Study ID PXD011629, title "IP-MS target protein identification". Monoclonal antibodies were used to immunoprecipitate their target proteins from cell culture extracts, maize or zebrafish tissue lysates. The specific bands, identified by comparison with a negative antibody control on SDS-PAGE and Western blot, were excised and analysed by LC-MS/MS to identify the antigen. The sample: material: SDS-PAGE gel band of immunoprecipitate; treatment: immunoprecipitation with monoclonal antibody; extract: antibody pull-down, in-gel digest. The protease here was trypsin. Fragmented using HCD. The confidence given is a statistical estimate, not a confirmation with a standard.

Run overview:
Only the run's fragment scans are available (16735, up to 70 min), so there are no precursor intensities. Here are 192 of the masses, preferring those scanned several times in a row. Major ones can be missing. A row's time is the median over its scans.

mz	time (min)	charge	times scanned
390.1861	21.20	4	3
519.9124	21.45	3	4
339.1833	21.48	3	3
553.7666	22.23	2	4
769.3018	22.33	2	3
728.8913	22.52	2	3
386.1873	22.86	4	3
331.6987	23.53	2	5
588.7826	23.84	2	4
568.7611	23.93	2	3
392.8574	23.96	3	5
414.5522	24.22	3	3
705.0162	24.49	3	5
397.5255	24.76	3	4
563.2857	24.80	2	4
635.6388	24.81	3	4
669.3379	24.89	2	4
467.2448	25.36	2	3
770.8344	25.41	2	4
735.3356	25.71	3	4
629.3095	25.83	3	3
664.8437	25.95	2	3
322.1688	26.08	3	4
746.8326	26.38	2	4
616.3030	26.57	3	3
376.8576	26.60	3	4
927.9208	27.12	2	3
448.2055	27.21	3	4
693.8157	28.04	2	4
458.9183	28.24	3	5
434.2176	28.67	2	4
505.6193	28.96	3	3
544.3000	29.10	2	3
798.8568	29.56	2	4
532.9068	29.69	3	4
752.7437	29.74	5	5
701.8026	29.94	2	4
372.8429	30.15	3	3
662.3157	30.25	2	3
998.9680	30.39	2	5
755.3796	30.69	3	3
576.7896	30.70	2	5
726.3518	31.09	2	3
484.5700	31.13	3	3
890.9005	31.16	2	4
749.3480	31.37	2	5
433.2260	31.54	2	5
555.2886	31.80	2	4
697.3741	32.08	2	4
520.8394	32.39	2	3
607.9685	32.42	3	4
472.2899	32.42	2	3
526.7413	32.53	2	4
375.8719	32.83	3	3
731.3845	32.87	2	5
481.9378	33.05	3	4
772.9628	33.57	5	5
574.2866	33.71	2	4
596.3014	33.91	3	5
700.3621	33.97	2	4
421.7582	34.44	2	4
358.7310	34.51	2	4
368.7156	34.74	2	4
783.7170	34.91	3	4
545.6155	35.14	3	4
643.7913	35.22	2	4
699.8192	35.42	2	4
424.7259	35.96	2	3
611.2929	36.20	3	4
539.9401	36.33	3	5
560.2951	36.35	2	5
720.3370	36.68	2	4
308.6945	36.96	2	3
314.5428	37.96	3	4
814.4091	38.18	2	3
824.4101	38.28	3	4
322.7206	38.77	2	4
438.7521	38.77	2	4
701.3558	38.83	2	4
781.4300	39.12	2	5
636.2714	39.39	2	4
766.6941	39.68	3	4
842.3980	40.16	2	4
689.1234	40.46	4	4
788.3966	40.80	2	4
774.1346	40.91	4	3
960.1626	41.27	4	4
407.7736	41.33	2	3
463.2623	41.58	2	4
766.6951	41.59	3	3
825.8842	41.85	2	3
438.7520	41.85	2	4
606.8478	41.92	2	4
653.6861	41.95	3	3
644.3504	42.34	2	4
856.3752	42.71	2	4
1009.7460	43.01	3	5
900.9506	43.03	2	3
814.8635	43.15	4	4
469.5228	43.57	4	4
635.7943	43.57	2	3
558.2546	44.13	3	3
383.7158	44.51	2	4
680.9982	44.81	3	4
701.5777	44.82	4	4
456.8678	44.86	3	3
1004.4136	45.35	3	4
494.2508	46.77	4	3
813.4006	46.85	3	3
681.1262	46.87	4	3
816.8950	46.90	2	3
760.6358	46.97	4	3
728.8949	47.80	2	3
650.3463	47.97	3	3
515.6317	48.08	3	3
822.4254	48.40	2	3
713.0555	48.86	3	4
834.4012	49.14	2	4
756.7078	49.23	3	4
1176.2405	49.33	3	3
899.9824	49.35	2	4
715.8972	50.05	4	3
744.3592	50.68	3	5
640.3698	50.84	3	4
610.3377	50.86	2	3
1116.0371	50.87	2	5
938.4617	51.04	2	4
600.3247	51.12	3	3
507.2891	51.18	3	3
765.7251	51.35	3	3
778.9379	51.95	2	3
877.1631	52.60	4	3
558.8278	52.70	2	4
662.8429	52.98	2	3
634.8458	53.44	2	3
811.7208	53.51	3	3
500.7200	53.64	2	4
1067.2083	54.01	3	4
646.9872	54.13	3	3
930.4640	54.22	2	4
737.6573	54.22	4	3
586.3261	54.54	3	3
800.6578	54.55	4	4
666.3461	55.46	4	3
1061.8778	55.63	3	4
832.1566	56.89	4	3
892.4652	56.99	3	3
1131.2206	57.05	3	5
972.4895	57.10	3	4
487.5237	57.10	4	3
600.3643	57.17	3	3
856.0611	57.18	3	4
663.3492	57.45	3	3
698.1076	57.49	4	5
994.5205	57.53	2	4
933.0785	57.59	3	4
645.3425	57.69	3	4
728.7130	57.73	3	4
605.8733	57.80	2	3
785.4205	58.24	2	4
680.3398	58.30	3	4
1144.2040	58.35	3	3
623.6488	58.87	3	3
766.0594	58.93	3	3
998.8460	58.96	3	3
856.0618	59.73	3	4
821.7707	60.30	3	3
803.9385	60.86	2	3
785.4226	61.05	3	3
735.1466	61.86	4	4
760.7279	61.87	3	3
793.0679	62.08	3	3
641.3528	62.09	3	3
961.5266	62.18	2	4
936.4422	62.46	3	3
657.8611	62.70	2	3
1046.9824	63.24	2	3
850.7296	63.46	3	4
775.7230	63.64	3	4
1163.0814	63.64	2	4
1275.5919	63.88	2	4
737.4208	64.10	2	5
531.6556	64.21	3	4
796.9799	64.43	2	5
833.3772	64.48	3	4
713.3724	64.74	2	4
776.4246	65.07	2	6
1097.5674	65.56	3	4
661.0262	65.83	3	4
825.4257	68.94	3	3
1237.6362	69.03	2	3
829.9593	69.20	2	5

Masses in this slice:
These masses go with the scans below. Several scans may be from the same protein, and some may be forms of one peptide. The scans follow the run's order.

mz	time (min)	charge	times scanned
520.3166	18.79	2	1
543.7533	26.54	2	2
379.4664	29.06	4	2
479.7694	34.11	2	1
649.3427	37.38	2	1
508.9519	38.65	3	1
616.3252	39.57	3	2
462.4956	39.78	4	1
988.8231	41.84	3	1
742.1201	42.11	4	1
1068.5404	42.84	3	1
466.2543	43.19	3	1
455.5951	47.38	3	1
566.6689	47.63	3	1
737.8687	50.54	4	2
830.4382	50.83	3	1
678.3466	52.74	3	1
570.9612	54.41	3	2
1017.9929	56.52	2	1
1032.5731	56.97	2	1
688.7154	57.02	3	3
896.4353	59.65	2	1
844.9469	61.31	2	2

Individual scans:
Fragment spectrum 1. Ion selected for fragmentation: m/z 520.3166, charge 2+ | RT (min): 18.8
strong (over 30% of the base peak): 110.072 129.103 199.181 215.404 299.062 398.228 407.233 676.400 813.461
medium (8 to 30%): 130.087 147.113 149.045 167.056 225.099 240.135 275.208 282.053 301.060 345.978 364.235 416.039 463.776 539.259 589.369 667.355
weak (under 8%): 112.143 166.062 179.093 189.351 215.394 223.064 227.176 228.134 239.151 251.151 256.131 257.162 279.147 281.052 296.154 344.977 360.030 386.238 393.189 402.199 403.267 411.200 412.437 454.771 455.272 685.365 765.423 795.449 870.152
Fragment assignments: 147.113 is y1, 275.208 is y2, 403.267 is y3, 589.369 is y5, 676.400 is y6, 813.461 is y7, 407.233 is y7 2+, 463.776 is y8 2+, 227.176 is b2, 364.235 is b3, 765.423 is b7, 129.103 is y1-H2O, 130.087 is y1-NH3, 386.238 is y3-NH3, 795.449 is y7-H2O, 398.228 is y7-H2O 2+, 454.771 is y8-H2O 2+, 199.181 is a2, 225.099 is int HS, 228.134 is int VQ, 251.151 is int IH, 257.162 is int QK, 402.199 is int SSVQ, 411.200 is int HSSV, 110.072 is imm. H
Peptide: IIHSSVQKK [99%]
From: ER membrane protein complex subunit 1 (EMC1, Q8N766, Homo sapiens)

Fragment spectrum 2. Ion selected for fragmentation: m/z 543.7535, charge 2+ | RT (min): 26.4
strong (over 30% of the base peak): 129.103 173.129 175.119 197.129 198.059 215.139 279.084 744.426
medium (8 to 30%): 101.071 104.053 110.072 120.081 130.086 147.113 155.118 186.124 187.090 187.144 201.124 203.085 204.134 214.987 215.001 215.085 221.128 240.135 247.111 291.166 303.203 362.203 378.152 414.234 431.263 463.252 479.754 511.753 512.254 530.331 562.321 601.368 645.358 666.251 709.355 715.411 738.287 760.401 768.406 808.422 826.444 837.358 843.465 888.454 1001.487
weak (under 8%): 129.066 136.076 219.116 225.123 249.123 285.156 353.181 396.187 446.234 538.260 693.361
Fragment assignments: 147.113 is y1, 204.134 is y2, 291.166 is y3, 362.203 is y4, 463.252 is y5, 562.321 is y6, 709.355 is y7, 808.422 is y8, 279.084 is b2, 378.152 is b3, 129.103 is y1-H2O, 130.086 is y1-NH3, 186.124 is y2-H2O, 645.358 is y7-CH4SO, 744.426 is y8-CH4SO, 215.085 is b2-CH4SO, 511.753 is parent-CH4SO 2+, 104.053 is imm. M
Peptide: M(ox)MVM(ox)VTASGK [70%]; or MM(ox)VM(ox)VTASGK [30%]
From: ER membrane protein complex subunit 1 (EMC1, Q8N766, Homo sapiens)

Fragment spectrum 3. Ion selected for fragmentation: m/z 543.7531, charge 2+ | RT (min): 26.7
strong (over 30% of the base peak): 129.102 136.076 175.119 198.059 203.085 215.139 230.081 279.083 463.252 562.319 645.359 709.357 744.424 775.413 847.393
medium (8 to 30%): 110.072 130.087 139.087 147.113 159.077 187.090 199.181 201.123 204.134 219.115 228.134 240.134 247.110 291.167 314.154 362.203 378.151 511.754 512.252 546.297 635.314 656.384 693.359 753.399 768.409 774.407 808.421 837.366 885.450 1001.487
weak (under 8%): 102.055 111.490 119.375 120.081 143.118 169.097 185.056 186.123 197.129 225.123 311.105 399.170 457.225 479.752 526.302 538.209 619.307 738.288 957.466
Fragment assignments: 147.113 is y1, 204.134 is y2, 291.167 is y3, 362.203 is y4, 463.252 is y5, 562.319 is y6, 709.357 is y7, 808.421 is y8, 279.083 is b2, 378.151 is b3, 129.102 is y1-H2O, 130.087 is y1-NH3, 186.123 is y2-H2O, 645.359 is y7-CH4SO, 744.424 is y8-CH4SO, 314.154 is b3-CH4SO, 511.754 is parent-CH4SO 2+
Peptide: M(ox)MVM(ox)VTASGK [65%]; or MM(ox)VM(ox)VTASGK [35%]
From: ER membrane protein complex subunit 1 (EMC1, Q8N766, Homo sapiens)

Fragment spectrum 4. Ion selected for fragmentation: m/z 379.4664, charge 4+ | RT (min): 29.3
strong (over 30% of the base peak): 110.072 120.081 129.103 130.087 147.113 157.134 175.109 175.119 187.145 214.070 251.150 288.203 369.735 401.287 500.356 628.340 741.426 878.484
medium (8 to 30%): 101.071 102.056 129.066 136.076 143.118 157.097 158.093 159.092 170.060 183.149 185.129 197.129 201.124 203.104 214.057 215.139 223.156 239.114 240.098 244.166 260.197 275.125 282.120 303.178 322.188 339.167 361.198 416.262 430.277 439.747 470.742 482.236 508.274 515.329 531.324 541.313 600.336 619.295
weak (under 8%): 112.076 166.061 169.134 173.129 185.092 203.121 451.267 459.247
Fragment assignments: 147.113 is y1, 260.197 is y2, 541.313 is y5, 628.340 is y6, 741.426 is y7, 878.484 is y8, 439.747 is y8 2+, 508.274 is y9 2+, 600.336 is y11 2+, 203.104 is b2, 129.103 is y1-H2O, 130.087 is y1-NH3, 185.092 is b2-H2O, 175.109 is a2, 282.120 is int SGH, 322.188 is int ALH, 459.247 is int ALHH, 110.072 is imm. H
Peptide: TTLALHHLSSGHLK [99%]
From: ER membrane protein complex subunit 1 (EMC1, Q8N766, Homo sapiens)

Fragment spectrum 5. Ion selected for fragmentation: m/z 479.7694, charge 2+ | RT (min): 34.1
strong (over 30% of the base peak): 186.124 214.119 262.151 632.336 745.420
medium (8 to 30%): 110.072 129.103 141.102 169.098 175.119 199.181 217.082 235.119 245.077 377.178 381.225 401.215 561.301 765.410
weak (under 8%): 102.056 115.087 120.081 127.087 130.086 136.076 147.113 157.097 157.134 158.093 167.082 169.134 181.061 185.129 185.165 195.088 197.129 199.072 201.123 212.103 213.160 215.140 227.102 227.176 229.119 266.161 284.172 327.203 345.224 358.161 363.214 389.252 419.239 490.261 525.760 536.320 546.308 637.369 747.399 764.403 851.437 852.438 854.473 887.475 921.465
Fragment assignments: 175.119 is y1, 262.151 is y2, 377.178 is y3, 490.261 is y4, 561.301 is y5, 632.336 is y6, 745.420 is y7, 214.119 is b2, 327.203 is b3, 158.093 is y1-NH3, 186.124 is a2, 157.134 is int IA-CO, 185.129 is int IA, 185.165 is int VI-CO, 201.123 is int LN(deam)-CO, 213.160 is int VI, 229.119 is int LN(deam)
Peptide: NVIAALN(deam)SR [99%]
From: ER membrane protein complex subunit 1 (EMC1, Q8N766, Homo sapiens)

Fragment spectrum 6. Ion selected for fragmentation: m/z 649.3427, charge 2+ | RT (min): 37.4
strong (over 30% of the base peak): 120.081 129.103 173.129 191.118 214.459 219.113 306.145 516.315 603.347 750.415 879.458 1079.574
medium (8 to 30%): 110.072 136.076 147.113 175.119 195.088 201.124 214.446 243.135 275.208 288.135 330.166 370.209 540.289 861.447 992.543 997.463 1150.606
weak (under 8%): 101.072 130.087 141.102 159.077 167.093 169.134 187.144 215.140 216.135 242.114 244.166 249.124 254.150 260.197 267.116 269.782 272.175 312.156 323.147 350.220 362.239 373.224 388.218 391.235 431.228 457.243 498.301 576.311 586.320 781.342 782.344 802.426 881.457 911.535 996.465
Fragment assignments: 147.113 is y1, 275.208 is y2, 362.239 is y3, 516.315 is y5, 603.347 is y6, 750.415 is y7, 879.458 is y8, 992.543 is y9, 1079.574 is y10, 540.289 is y10 2+, 1150.606 is y11, 219.113 is b2, 306.145 is b3, 129.103 is y1-H2O, 130.087 is y1-NH3, 498.301 is y5-H2O, 586.320 is y6-NH3, 861.447 is y8-H2O, 431.228 is y8-H2O 2+, 288.135 is b3-H2O, 191.118 is a2, 159.077 is int AS, 173.129 is int SL-CO, 201.124 is int SL, 215.140 is int LE-CO, 216.135 is int SK, 242.114 is int SPG, 243.135 is int LE, 312.156 is int SLE-H2O, 330.166 is int SLE, 370.209 is int PGSK, 120.081 is imm. F
Peptide: FASLEFSPGSKK [99%]
From: ER membrane protein complex subunit 1 (EMC1, Q8N766, Homo sapiens)

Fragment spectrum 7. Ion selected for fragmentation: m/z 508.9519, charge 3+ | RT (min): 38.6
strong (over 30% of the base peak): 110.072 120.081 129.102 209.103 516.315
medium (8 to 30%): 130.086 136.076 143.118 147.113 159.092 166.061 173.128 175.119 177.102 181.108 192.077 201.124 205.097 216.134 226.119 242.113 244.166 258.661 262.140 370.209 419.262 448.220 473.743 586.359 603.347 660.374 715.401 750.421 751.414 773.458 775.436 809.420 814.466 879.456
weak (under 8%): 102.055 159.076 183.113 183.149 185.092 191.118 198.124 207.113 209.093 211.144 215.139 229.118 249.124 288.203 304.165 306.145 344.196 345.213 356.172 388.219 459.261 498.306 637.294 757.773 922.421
Relative to scan 6, this peptide measures about 227.16 Da heavier. The peaks in common include scan 6's y1, y5, y6, y7 and y8.
Fragment assignments: 147.113 is y1, 419.262 is y4, 516.315 is y5, 258.661 is y5 2+, 603.347 is y6, 750.421 is y7, 879.456 is y8, 775.436 is b7, 388.219 is b7 2+, 129.102 is y1-H2O, 130.086 is y1-NH3, 345.213 is y3-NH3, 498.306 is y5-H2O, 211.144 is b2-NH3, 242.113 is int SPG, 306.145 is int FAS, 370.209 is int PGSK, 102.055 is imm. E, 120.081 is imm. F
Peptide: VKFASLEFSPGSKK [90%]
From: ER membrane protein complex subunit 1 (EMC1, Q8N766, Homo sapiens)
Likely also present: GFVEIQTPK, charge 2, m/z 509.78; its peaks: 205.097 is b2, 244.166 is y2, 304.165 is b3, 586.359 is y5, 715.401 is y6, 814.466 is y7

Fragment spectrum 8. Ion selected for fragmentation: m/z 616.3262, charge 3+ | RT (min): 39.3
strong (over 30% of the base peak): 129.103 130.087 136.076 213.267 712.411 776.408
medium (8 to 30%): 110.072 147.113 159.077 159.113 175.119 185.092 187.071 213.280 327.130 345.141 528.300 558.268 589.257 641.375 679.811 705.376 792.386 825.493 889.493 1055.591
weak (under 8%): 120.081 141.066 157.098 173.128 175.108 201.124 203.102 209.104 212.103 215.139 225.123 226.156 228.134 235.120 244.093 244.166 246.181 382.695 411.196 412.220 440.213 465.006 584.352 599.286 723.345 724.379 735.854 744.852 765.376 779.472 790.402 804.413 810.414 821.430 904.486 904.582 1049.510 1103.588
Fragment assignments: 147.113 is y1, 246.181 is y2, 1055.591 is y9, 528.300 is y9 2+, 203.102 is b2, 411.196 is b4, 558.268 is b5, 792.386 is b7, 744.852 is b13 2+, 129.103 is y1-H2O, 130.087 is y1-NH3, 185.092 is b2-H2O, 735.854 is b13-H2O 2+, 175.108 is a2, 110.072 is imm. H, 120.081 is imm. F
Peptide: TTAHFPHPPQC(cam)TLLVK [90%]
From: ER membrane protein complex subunit 1 (EMC1, Q8N766, Homo sapiens)

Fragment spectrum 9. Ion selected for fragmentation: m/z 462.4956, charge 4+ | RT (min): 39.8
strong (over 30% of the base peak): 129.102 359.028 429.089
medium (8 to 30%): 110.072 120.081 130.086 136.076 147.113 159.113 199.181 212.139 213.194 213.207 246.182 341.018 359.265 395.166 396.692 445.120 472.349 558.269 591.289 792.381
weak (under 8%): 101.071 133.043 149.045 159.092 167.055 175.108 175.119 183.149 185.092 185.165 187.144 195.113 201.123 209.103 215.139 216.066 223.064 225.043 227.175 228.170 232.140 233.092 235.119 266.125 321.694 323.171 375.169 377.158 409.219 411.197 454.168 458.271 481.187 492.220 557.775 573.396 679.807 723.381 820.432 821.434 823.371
The same neutral mass as scan 8, at another charge and at about the same time. The peaks in common include that scan's b4, b5, b7, y1 and y2.
Fragment assignments: 147.113 is y1, 246.182 is y2, 359.265 is y3, 472.349 is y4, 573.396 is y5, 411.197 is b4, 558.269 is b5, 792.381 is b7, 396.692 is b7 2+, 557.775 is b10 2+, 129.102 is y1-H2O, 130.086 is y1-NH3, 228.170 is y2-H2O, 185.092 is b2-H2O, 679.807 is b12-NH3 2+, 175.108 is a2, 323.171 is int PPQ, 375.169 is int C(cam)TL, 101.071 is imm. Q, 110.072 is imm. H, 120.081 is imm. F, 133.043 is imm. C(cam)
Peptide: TTAHFPHPPQC(cam)TLLVK [99%]
From: ER membrane protein complex subunit 1 (EMC1, Q8N766, Homo sapiens)

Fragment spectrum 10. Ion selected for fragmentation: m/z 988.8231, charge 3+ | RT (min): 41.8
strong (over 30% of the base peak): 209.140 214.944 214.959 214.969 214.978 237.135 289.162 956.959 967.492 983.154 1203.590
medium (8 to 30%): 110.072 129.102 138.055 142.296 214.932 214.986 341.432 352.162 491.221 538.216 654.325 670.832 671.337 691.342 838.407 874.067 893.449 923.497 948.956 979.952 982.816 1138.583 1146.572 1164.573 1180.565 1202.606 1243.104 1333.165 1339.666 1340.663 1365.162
Fragment assignments: 289.162 is y3, 491.221 is y5, 691.342 is y7, 1146.572 is y11, 1203.590 is y12, 1340.663 is y13, 670.832 is y13 2+, 1243.104 is y25 2+, 237.135 is b2, 352.162 is b3, 838.407 is b8, 1180.565 is b12, 209.140 is a2, 967.492 is parent-CH4SO 3+, 982.816 is parent-H2O 3+, 983.154 is parent-NH3 3+, 110.072 is imm. H, 671.337 is y13 2+ 13C
Peptide: HVDKGTAEGAVDAM(ox)LLHGQDVITVSN(deam)GGR [90%]
From: ER membrane protein complex subunit 1 (EMC1, Q8N766, Homo sapiens)

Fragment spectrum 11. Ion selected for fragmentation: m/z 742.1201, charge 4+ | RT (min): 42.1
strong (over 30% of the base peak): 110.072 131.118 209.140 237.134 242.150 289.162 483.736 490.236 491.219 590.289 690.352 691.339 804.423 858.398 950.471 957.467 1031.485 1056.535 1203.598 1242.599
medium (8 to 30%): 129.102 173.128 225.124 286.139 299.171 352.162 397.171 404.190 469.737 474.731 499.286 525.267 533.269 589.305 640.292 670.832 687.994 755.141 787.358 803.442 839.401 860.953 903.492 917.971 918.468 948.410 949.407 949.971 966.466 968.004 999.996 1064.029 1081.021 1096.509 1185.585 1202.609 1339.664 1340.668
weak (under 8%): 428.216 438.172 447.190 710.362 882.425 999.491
Fragment assignments: 289.162 is y3, 404.190 is y4, 491.219 is y5, 590.289 is y6, 691.339 is y7, 804.423 is y8, 903.492 is y9, 1203.598 is y12, 1340.668 is y13, 670.832 is y13 2+, 950.471 is y18 2+, 999.996 is y19 2+, 1064.029 is y21 2+, 237.134 is b2, 352.162 is b3, 966.466 is b10, 483.736 is b10 2+, 533.269 is b11 2+, 1031.485 is b20 2+, 687.994 is b20 3+, 1081.021 is b21 2+, 1185.585 is y12-H2O, 918.468 is y18-CH4SO 2+, 968.004 is y19-CH4SO 2+, 474.731 is b10-H2O 2+, 209.140 is a2, 286.139 is int AVD, 438.172 is int HGQD, 447.190 is int DAM(ox)L, 110.072 is imm. H
Peptide: HVDKGTAEGAVDAM(ox)LLHGQDVITVSN(deam)GGR isolated at M+1 [90%]
From: ER membrane protein complex subunit 1 (EMC1, Q8N766, Homo sapiens)

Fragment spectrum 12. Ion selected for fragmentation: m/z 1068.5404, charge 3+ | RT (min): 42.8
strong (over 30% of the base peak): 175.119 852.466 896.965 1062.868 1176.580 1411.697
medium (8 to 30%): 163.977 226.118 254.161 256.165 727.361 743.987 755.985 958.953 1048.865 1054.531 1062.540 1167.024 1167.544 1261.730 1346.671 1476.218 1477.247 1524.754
Fragment assignments: 175.119 is y1, 852.466 is y7, 1411.697 is y12, 254.161 is b2, 896.965 is b15 2+, 1176.580 is b20 2+, 1346.671 is b23 2+, 1062.540 is parent-H2O 3+, 1062.868 is parent-NH3 3+
Peptide: RPEIPTEQSREENLIPYSPDVQIHAER [60%]
From: ER membrane protein complex subunit 1 (EMC1, Q8N766, Homo sapiens), if the peptide is right

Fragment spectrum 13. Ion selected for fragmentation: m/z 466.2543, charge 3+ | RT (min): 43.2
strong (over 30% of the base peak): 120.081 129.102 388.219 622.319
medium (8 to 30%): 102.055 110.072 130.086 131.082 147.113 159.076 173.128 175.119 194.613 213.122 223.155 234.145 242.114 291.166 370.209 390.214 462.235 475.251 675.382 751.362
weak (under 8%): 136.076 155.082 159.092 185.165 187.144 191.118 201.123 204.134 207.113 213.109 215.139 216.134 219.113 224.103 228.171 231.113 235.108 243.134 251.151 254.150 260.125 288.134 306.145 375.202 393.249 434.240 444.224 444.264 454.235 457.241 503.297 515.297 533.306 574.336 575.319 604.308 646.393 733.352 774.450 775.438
Against scan 7, the neutral mass is about 128.09 Da lighter. Shared peaks include that scan's b7 and y1. Shifted by that mass, divided by the ion's charge: that scan's y4 to 291.166 (y3 here), y5 to 388.219 (y4 here), y5 2+ to 194.613 (y4 2+ here), y6 to 475.251 (y5 here), y7 to 622.319 (y6 here).
Fragment assignments: 147.113 is y1, 234.145 is y2, 291.166 is y3, 388.219 is y4, 194.613 is y4 2+, 475.251 is y5, 622.319 is y6, 751.362 is y7, 228.171 is b2, 533.306 is b5, 646.393 is b6, 775.438 is b7, 129.102 is y1-H2O, 130.086 is y1-NH3, 216.134 is y2-H2O, 370.209 is y4-H2O, 457.241 is y5-H2O, 604.308 is y6-H2O, 733.352 is y7-H2O, 515.297 is b5-H2O, 131.082 is int AS-CO, 155.082 is int PG, 159.076 is int AS, 173.128 is int SL-CO, 191.118 is int FA-CO, 201.123 is int SL, 207.113 is int FS-CO, 215.139 is int LE-CO, 219.113 is int FA, 224.103 is int SPG-H2O, 235.108 is int FS, 242.114 is int SPG, 243.134 is int LE, 288.134 is int FAS-H2O, 306.145 is int FAS, 434.240 is int KFAS, 102.055 is imm. E, 120.081 is imm. F
Peptide: VKFASLEFSPGSK [99%]
From: ER membrane protein complex subunit 1 (EMC1, Q8N766, Homo sapiens)

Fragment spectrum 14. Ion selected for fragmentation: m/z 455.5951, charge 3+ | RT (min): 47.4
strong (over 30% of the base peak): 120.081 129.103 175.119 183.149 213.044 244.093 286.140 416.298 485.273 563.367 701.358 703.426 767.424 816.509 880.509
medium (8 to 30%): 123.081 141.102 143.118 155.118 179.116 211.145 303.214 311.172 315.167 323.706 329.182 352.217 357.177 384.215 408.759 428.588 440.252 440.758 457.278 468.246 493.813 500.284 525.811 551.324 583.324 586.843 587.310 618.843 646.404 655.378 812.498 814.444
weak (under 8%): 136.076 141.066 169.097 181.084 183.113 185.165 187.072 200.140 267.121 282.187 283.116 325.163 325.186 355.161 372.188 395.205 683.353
Fragment assignments: 175.119 is y1, 303.214 is y2, 416.298 is y3, 563.367 is y4, 282.187 is y4 2+, 767.424 is y6, 384.215 is y6 2+, 880.509 is y7, 440.758 is y7 2+, 525.811 is y9 2+, 583.324 is y10 2+, 618.843 is y11 2+, 200.140 is b2, 315.167 is b3, 372.188 is b4, 485.273 is b5, 655.378 is b7, 646.404 is y5-CH4SO, 703.426 is y6-CH4SO, 352.217 is y6-CH4SO 2+, 816.509 is y7-CH4SO, 408.759 is y7-CH4SO 2+, 493.813 is y9-CH4SO 2+, 551.324 is y10-CH4SO 2+, 586.843 is y11-CH4SO 2+, 183.113 is b2-NH3, 355.161 is b4-NH3, 468.246 is b5-NH3, 457.278 is a5, 244.093 is int ADG, 286.140 is int DGL, 357.177 is int ADGL, 120.081 is imm. F
Peptide: KADGLLGM(ox)FLKR [99%]
From: ER membrane protein complex subunit 1 (EMC1, Q8N766, Homo sapiens)

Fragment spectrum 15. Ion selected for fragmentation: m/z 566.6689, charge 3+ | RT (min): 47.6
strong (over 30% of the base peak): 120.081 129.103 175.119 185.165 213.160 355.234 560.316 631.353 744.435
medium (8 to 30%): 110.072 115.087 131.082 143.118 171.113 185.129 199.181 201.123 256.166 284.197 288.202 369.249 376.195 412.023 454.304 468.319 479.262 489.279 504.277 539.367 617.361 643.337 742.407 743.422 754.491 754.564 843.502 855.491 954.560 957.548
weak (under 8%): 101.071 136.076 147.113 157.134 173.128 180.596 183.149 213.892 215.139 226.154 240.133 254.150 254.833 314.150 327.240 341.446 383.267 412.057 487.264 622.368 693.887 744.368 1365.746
Fragment assignments: 175.119 is y1, 376.195 is y3, 489.279 is y4, 560.316 is y5, 631.353 is y6, 744.435 is y7, 843.502 is y8, 957.548 is y9, 693.887 is y13 2+, 743.422 is y14 2+, 213.160 is b2, 383.267 is b4, 855.491 is b8, 954.560 is b9, 185.165 is a2, 143.118 is int VA-CO, 157.134 is int IA-CO, 171.113 is int VA, 185.129 is int IA, 256.166 is int IAA, 284.197 is int VIA, 355.234 is int VIAA, 369.249 is int IAAL
Peptide: LVVATEKNVIAALNSR [99%]
From: ER membrane protein complex subunit 1 (EMC1, Q8N766, Homo sapiens)

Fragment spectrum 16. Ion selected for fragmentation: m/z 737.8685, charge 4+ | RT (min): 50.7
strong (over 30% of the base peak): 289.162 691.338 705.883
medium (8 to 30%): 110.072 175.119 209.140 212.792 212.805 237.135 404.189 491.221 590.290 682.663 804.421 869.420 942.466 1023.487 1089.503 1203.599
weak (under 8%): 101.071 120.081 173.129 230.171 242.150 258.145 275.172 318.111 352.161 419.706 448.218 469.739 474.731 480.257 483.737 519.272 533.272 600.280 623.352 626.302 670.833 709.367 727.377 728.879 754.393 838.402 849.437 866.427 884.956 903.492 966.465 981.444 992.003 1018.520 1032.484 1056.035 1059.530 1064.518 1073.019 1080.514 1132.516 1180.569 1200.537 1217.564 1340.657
Relative to scan 10, the neutral mass is about 16.00 Da lighter. Shared peaks include scan 10's b8, b12, y3, y5, y7, y12, y13 and y13 2+.
Fragment assignments: 175.119 is y1, 289.162 is y3, 404.189 is y4, 491.221 is y5, 590.290 is y6, 691.338 is y7, 804.421 is y8, 903.492 is y9, 1018.520 is y10, 1203.599 is y12, 1340.657 is y13, 670.833 is y13 2+, 727.377 is y14 2+, 849.437 is y16 2+, 884.956 is y17 2+, 942.466 is y18 2+, 992.003 is y19 2+, 1056.035 is y21 2+, 237.135 is b2, 352.161 is b3, 480.257 is b4, 709.367 is b7, 838.402 is b8, 419.706 is b8 2+, 448.218 is b9 2+, 966.465 is b10, 483.737 is b10 2+, 533.272 is b11 2+, 1180.569 is b12, 626.302 is b13 2+, 1023.487 is b20 2+, 682.663 is b20 3+, 1073.019 is b21 2+, 519.272 is b5-H2O, 474.731 is b10-H2O 2+, 1064.518 is b21-NH3 2+, 209.140 is a2, 318.111 is int DAM, 101.071 is imm. Q, 110.072 is imm. H
Peptide: HVDKGTAEGAVDAMLLHGQDVITVSN(deam)GGR [99%]
From: ER membrane protein complex subunit 1 (EMC1, Q8N766, Homo sapiens)

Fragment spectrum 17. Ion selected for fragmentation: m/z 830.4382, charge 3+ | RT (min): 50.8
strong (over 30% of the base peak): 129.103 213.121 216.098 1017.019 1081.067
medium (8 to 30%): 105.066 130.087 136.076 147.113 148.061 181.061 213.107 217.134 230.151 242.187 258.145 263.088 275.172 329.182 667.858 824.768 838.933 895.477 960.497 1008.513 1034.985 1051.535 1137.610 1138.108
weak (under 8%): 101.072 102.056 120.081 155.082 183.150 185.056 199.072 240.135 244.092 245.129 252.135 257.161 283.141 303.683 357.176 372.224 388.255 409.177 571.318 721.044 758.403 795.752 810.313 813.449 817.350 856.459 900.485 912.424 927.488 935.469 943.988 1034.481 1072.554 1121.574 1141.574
Fragment assignments: 147.113 is y1, 275.172 is y2, 388.255 is y3, 667.858 is y11 2+, 838.933 is y14 2+, 895.477 is y15 2+, 1017.019 is y17 2+, 1081.067 is y18 2+, 721.044 is y18 3+, 1137.610 is y19 2+, 216.098 is b2, 329.182 is b3, 571.318 is b5, 813.449 is b7, 927.488 is b8, 856.459 is b15 2+, 1051.535 is b18 2+, 129.103 is y1-H2O, 130.087 is y1-NH3, 257.161 is y2-H2O, 258.145 is y2-NH3, 1008.513 is y17-NH3 2+, 1072.554 is y18-NH3 2+, 199.072 is b2-NH3, 824.768 is parent-NH3 3+, 242.187 is int IK, 244.092 is int NE, 357.176 is int NEI, 101.072 is imm. Q, 102.056 is imm. E, 120.081 is imm. F, 1138.108 is y19 2+ 13C
Peptide: SQIKNEINIDTLARDEFNLQK [99%]
From: ER membrane protein complex subunit 1 (EMC1, Q8N766, Homo sapiens)

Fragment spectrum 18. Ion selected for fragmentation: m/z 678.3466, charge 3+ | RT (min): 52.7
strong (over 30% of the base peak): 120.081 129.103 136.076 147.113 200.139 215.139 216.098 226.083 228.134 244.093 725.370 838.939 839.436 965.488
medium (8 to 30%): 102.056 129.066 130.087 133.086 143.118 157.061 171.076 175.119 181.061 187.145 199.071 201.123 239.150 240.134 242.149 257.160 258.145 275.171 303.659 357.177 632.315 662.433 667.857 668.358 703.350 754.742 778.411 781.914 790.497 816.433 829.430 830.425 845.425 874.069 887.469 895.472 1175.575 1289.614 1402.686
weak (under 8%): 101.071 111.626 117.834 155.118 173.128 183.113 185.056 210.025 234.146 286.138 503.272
Relative to scan 17, this peptide measures about 456.27 Da lighter. Recurring here: scan 17's y1, y2, y11 2+, y14 2+ and y15 2+. Moved by the same mass: that scan's b7 to 357.177 (b3 here).
Fragment assignments: 147.113 is y1, 275.171 is y2, 778.411 is y6, 667.857 is y11 2+, 725.370 is y12 2+, 781.914 is y13 2+, 838.939 is y14 2+, 895.472 is y15 2+, 244.093 is b2, 357.177 is b3, 129.103 is y1-H2O, 130.087 is y1-NH3, 257.160 is y2-H2O, 258.145 is y2-NH3, 830.425 is y14-NH3 2+, 226.083 is b2-H2O, 216.098 is a2, 187.145 is int TL-CO, 200.139 is int IN-CO, 215.139 is int TL, 228.134 is int IN, 242.149 is int LQ, 101.071 is imm. Q, 102.056 is imm. E, 120.081 is imm. F, 668.358 is y11 2+ 13C, 839.436 is y14 2+ 13C
Peptide: NEINIDTLARDEFNLQK [99%]
From: ER membrane protein complex subunit 1 (EMC1, Q8N766, Homo sapiens)

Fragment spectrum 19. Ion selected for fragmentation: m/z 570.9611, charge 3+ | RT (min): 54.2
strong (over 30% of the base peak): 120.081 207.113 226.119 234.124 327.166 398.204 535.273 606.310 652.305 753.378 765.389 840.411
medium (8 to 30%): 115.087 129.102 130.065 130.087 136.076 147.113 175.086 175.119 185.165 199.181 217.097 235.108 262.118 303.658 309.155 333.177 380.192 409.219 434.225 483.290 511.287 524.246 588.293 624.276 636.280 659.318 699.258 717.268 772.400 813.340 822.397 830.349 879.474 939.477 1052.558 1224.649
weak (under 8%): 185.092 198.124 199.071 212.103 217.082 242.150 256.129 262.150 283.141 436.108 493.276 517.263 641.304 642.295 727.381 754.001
Fragment assignments: 147.113 is y1, 333.177 is y3, 434.225 is y4, 535.273 is y5, 606.310 is y6, 303.658 is y6 2+, 753.378 is y7, 840.411 is y8, 939.477 is y9, 1052.558 is y10, 1224.649 is y12, 262.118 is b2, 659.318 is b6, 772.400 is b7, 129.102 is y1-H2O, 130.087 is y1-NH3, 517.263 is y5-H2O, 588.293 is y6-H2O, 822.397 is y8-H2O, 641.304 is b6-H2O, 642.295 is b6-NH3, 234.124 is a2, 198.124 is int PQ-CO, 207.113 is int SF-CO, 217.097 is int SF-H2O, 226.119 is int PQ, 235.108 is int SF, 309.155 is int PQT-H2O, 327.166 is int PQT, 398.204 is int PQTA, 511.287 is int PQTAL, 120.081 is imm. F
Peptide: NFPQTALVSFATTGEK [99%]
From: ER membrane protein complex subunit 1 (EMC1, Q8N766, Homo sapiens)
Likely also present: QQSEEDLLLQDFSR, charge 3, m/z 569.94; its peaks: 175.119 is y1, 262.150 is y2, 409.219 is y3, 524.246 is y4, 652.305 is y5, 717.268 is b6, 765.389 is y6, 830.349 is b7

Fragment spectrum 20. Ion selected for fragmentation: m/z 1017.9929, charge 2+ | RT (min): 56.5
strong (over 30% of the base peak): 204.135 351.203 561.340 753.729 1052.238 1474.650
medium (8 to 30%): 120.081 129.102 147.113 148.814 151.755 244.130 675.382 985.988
Fragment assignments: 147.113 is y1, 204.135 is y2, 351.203 is y3, 561.340 is y5, 675.382 is y6, 244.130 is b2, 1474.650 is b13, 129.102 is y1-H2O, 120.081 is imm. F
Peptide: DKESGM(ox)SSLYVFNPIFGK [90%]
From: ER membrane protein complex subunit 1 (EMC1, Q8N766, Homo sapiens)

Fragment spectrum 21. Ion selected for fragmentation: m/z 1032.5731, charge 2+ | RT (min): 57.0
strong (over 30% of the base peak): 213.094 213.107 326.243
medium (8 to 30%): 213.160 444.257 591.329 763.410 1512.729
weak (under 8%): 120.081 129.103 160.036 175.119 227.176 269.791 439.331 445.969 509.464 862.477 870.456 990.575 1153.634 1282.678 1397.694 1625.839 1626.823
Fragment assignments: 175.119 is y1, 444.257 is y4, 591.329 is y5, 763.410 is y7, 862.477 is y8, 990.575 is y9, 1153.634 is y10, 1282.678 is y11, 1397.694 is y12, 1512.729 is y13, 213.160 is b2, 326.243 is b3, 439.331 is b4, 227.176 is int LL, 120.081 is imm. F
Peptide: VLLLIDDEYKVTAFPATR [99%]
From: ER membrane protein complex subunit 1 (EMC1, Q8N766, Homo sapiens)

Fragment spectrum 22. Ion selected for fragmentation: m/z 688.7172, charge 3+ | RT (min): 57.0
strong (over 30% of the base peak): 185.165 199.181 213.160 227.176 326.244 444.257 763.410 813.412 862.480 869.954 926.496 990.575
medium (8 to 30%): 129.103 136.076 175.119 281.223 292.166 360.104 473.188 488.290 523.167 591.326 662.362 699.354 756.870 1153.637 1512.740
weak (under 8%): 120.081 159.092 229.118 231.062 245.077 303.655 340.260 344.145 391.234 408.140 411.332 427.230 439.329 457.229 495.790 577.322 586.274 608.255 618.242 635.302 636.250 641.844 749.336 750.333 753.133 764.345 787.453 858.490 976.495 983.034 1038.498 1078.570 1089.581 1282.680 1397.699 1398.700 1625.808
The same neutral mass as scan 21, at another charge and at about the same time. Recurring here: that scan's y5, y7, y8, y9, y10, y11, y12 and y13.
Fragment assignments: 175.119 is y1, 444.257 is y4, 591.326 is y5, 662.362 is y6, 763.410 is y7, 862.480 is y8, 990.575 is y9, 495.790 is y9 2+, 1153.637 is y10, 577.322 is y10 2+, 1282.680 is y11, 641.844 is y11 2+, 1397.699 is y12, 699.354 is y12 2+, 1512.740 is y13, 756.870 is y13 2+, 1625.808 is y14, 813.412 is y14 2+, 869.954 is y15 2+, 926.496 is y16 2+, 983.034 is y17 2+, 213.160 is b2, 326.244 is b3, 439.329 is b4, 427.230 is y4-NH3, 185.165 is a2, 411.332 is a4, 199.181 is int LL-CO, 227.176 is int LL, 229.118 is int ID, 231.062 is int DD, 245.077 is int DE, 292.166 is int YK, 340.260 is int LLL, 344.145 is int IDD, 360.104 is int DDE, 391.234 is int YKV, 408.140 is int DEY, 457.229 is int LIDD, 473.188 is int IDDE, 523.167 is int DDEY, 120.081 is imm. F, 136.076 is imm. Y, 1398.700 is y12 13C
Peptide: VLLLIDDEYKVTAFPATR [99%]
From: ER membrane protein complex subunit 1 (EMC1, Q8N766, Homo sapiens)
Likely also present: KKEALETSVGYAWLPLMK, charge 3, m/z 688.71; its peaks: 488.290 is y4, 787.453 is y6, 858.490 is y7, 1078.570 is y9

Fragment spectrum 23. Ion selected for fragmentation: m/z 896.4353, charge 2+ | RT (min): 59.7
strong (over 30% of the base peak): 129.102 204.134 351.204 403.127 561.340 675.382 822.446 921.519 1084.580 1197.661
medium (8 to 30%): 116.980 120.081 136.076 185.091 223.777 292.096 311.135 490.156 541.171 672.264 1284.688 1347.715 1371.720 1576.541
Relative to scan 20, the neutral mass is about 243.12 Da lighter. Shared peaks include that scan's y2, y3, y5 and y6.
Fragment assignments: 204.134 is y2, 351.204 is y3, 561.340 is y5, 675.382 is y6, 822.446 is y7, 921.519 is y8, 1084.580 is y9, 1197.661 is y10, 1284.688 is y11, 1371.720 is y12, 129.102 is y1-H2O, 403.127 is b4-H2O, 490.156 is b5-H2O, 292.096 is int SGM(ox), 120.081 is imm. F, 136.076 is imm. Y
Peptide: ESGM(ox)SSLYVFNPIFGK [99%]
From: ER membrane protein complex subunit 1 (EMC1, Q8N766, Homo sapiens)

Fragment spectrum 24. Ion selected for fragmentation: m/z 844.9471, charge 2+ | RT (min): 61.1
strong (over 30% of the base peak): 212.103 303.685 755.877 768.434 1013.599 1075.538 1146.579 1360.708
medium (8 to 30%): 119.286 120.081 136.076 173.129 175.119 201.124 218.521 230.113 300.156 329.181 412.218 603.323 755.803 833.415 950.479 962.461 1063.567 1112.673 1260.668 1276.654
Fragment assignments: 175.119 is y1, 603.323 is y4, 833.415 is y6, 962.461 is y7, 1075.538 is y8, 1146.579 is y9, 1360.708 is y11, 201.124 is b2, 329.181 is b3, 412.218 is b4-H2O, 173.129 is a2, 212.103 is int QT-H2O, 230.113 is int QT
Peptide: SLQTLALETEWELR [99%]
From: ER membrane protein complex subunit 1 (EMC1, Q8N766, Homo sapiens)

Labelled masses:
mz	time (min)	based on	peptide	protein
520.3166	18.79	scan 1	IIHSSVQKK	EMC1
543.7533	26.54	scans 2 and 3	M(ox)MVM(ox)VTASGK (site uncertain)	EMC1
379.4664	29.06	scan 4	TTLALHHLSSGHLK	EMC1
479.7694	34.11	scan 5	NVIAALN(deam)SR	EMC1
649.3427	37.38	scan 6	FASLEFSPGSKK	EMC1
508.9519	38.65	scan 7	VKFASLEFSPGSKK	EMC1
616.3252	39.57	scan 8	TTAHFPHPPQC(cam)TLLVK	EMC1
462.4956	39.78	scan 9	TTAHFPHPPQC(cam)TLLVK	EMC1
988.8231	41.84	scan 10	HVDKGTAEGAVDAM(ox)LLHGQDVITVSN(deam)GGR	EMC1
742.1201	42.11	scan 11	HVDKGTAEGAVDAM(ox)LLHGQDVITVSN(deam)GGR isolated at M+1	EMC1
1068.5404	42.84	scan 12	RPEIPTEQSREENLIPYSPDVQIHAER (uncertain)	EMC1, if the peptide is right
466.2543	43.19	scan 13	VKFASLEFSPGSK	EMC1
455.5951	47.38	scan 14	KADGLLGM(ox)FLKR	EMC1
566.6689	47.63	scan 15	LVVATEKNVIAALNSR	EMC1
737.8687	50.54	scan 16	HVDKGTAEGAVDAMLLHGQDVITVSN(deam)GGR	EMC1
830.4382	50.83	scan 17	SQIKNEINIDTLARDEFNLQK	EMC1
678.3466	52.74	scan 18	NEINIDTLARDEFNLQK	EMC1
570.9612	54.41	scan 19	NFPQTALVSFATTGEK	EMC1
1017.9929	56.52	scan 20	DKESGM(ox)SSLYVFNPIFGK	EMC1
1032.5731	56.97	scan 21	VLLLIDDEYKVTAFPATR	EMC1
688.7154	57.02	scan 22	VLLLIDDEYKVTAFPATR	EMC1
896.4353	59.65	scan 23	ESGM(ox)SSLYVFNPIFGK	EMC1
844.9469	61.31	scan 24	SLQTLALETEWELR	EMC1

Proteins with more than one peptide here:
- Scans 1, 2, 3, 4, 5, 6, 7, 8, 9, 10, 11, 13, 14, 15, 16, 17, 18, 19, 20, 21, 22, 23 and 24: 18 peptides of ER membrane protein complex subunit 1 (EMC1, Q8N766, Homo sapiens). These scans cover residues 40-69, 77-105, 149-162, 244-257, 315-330, 476-487, 514-544, 577-610, 639-656 and 769-777 of its 993 residues. Scan 12 may belong here too.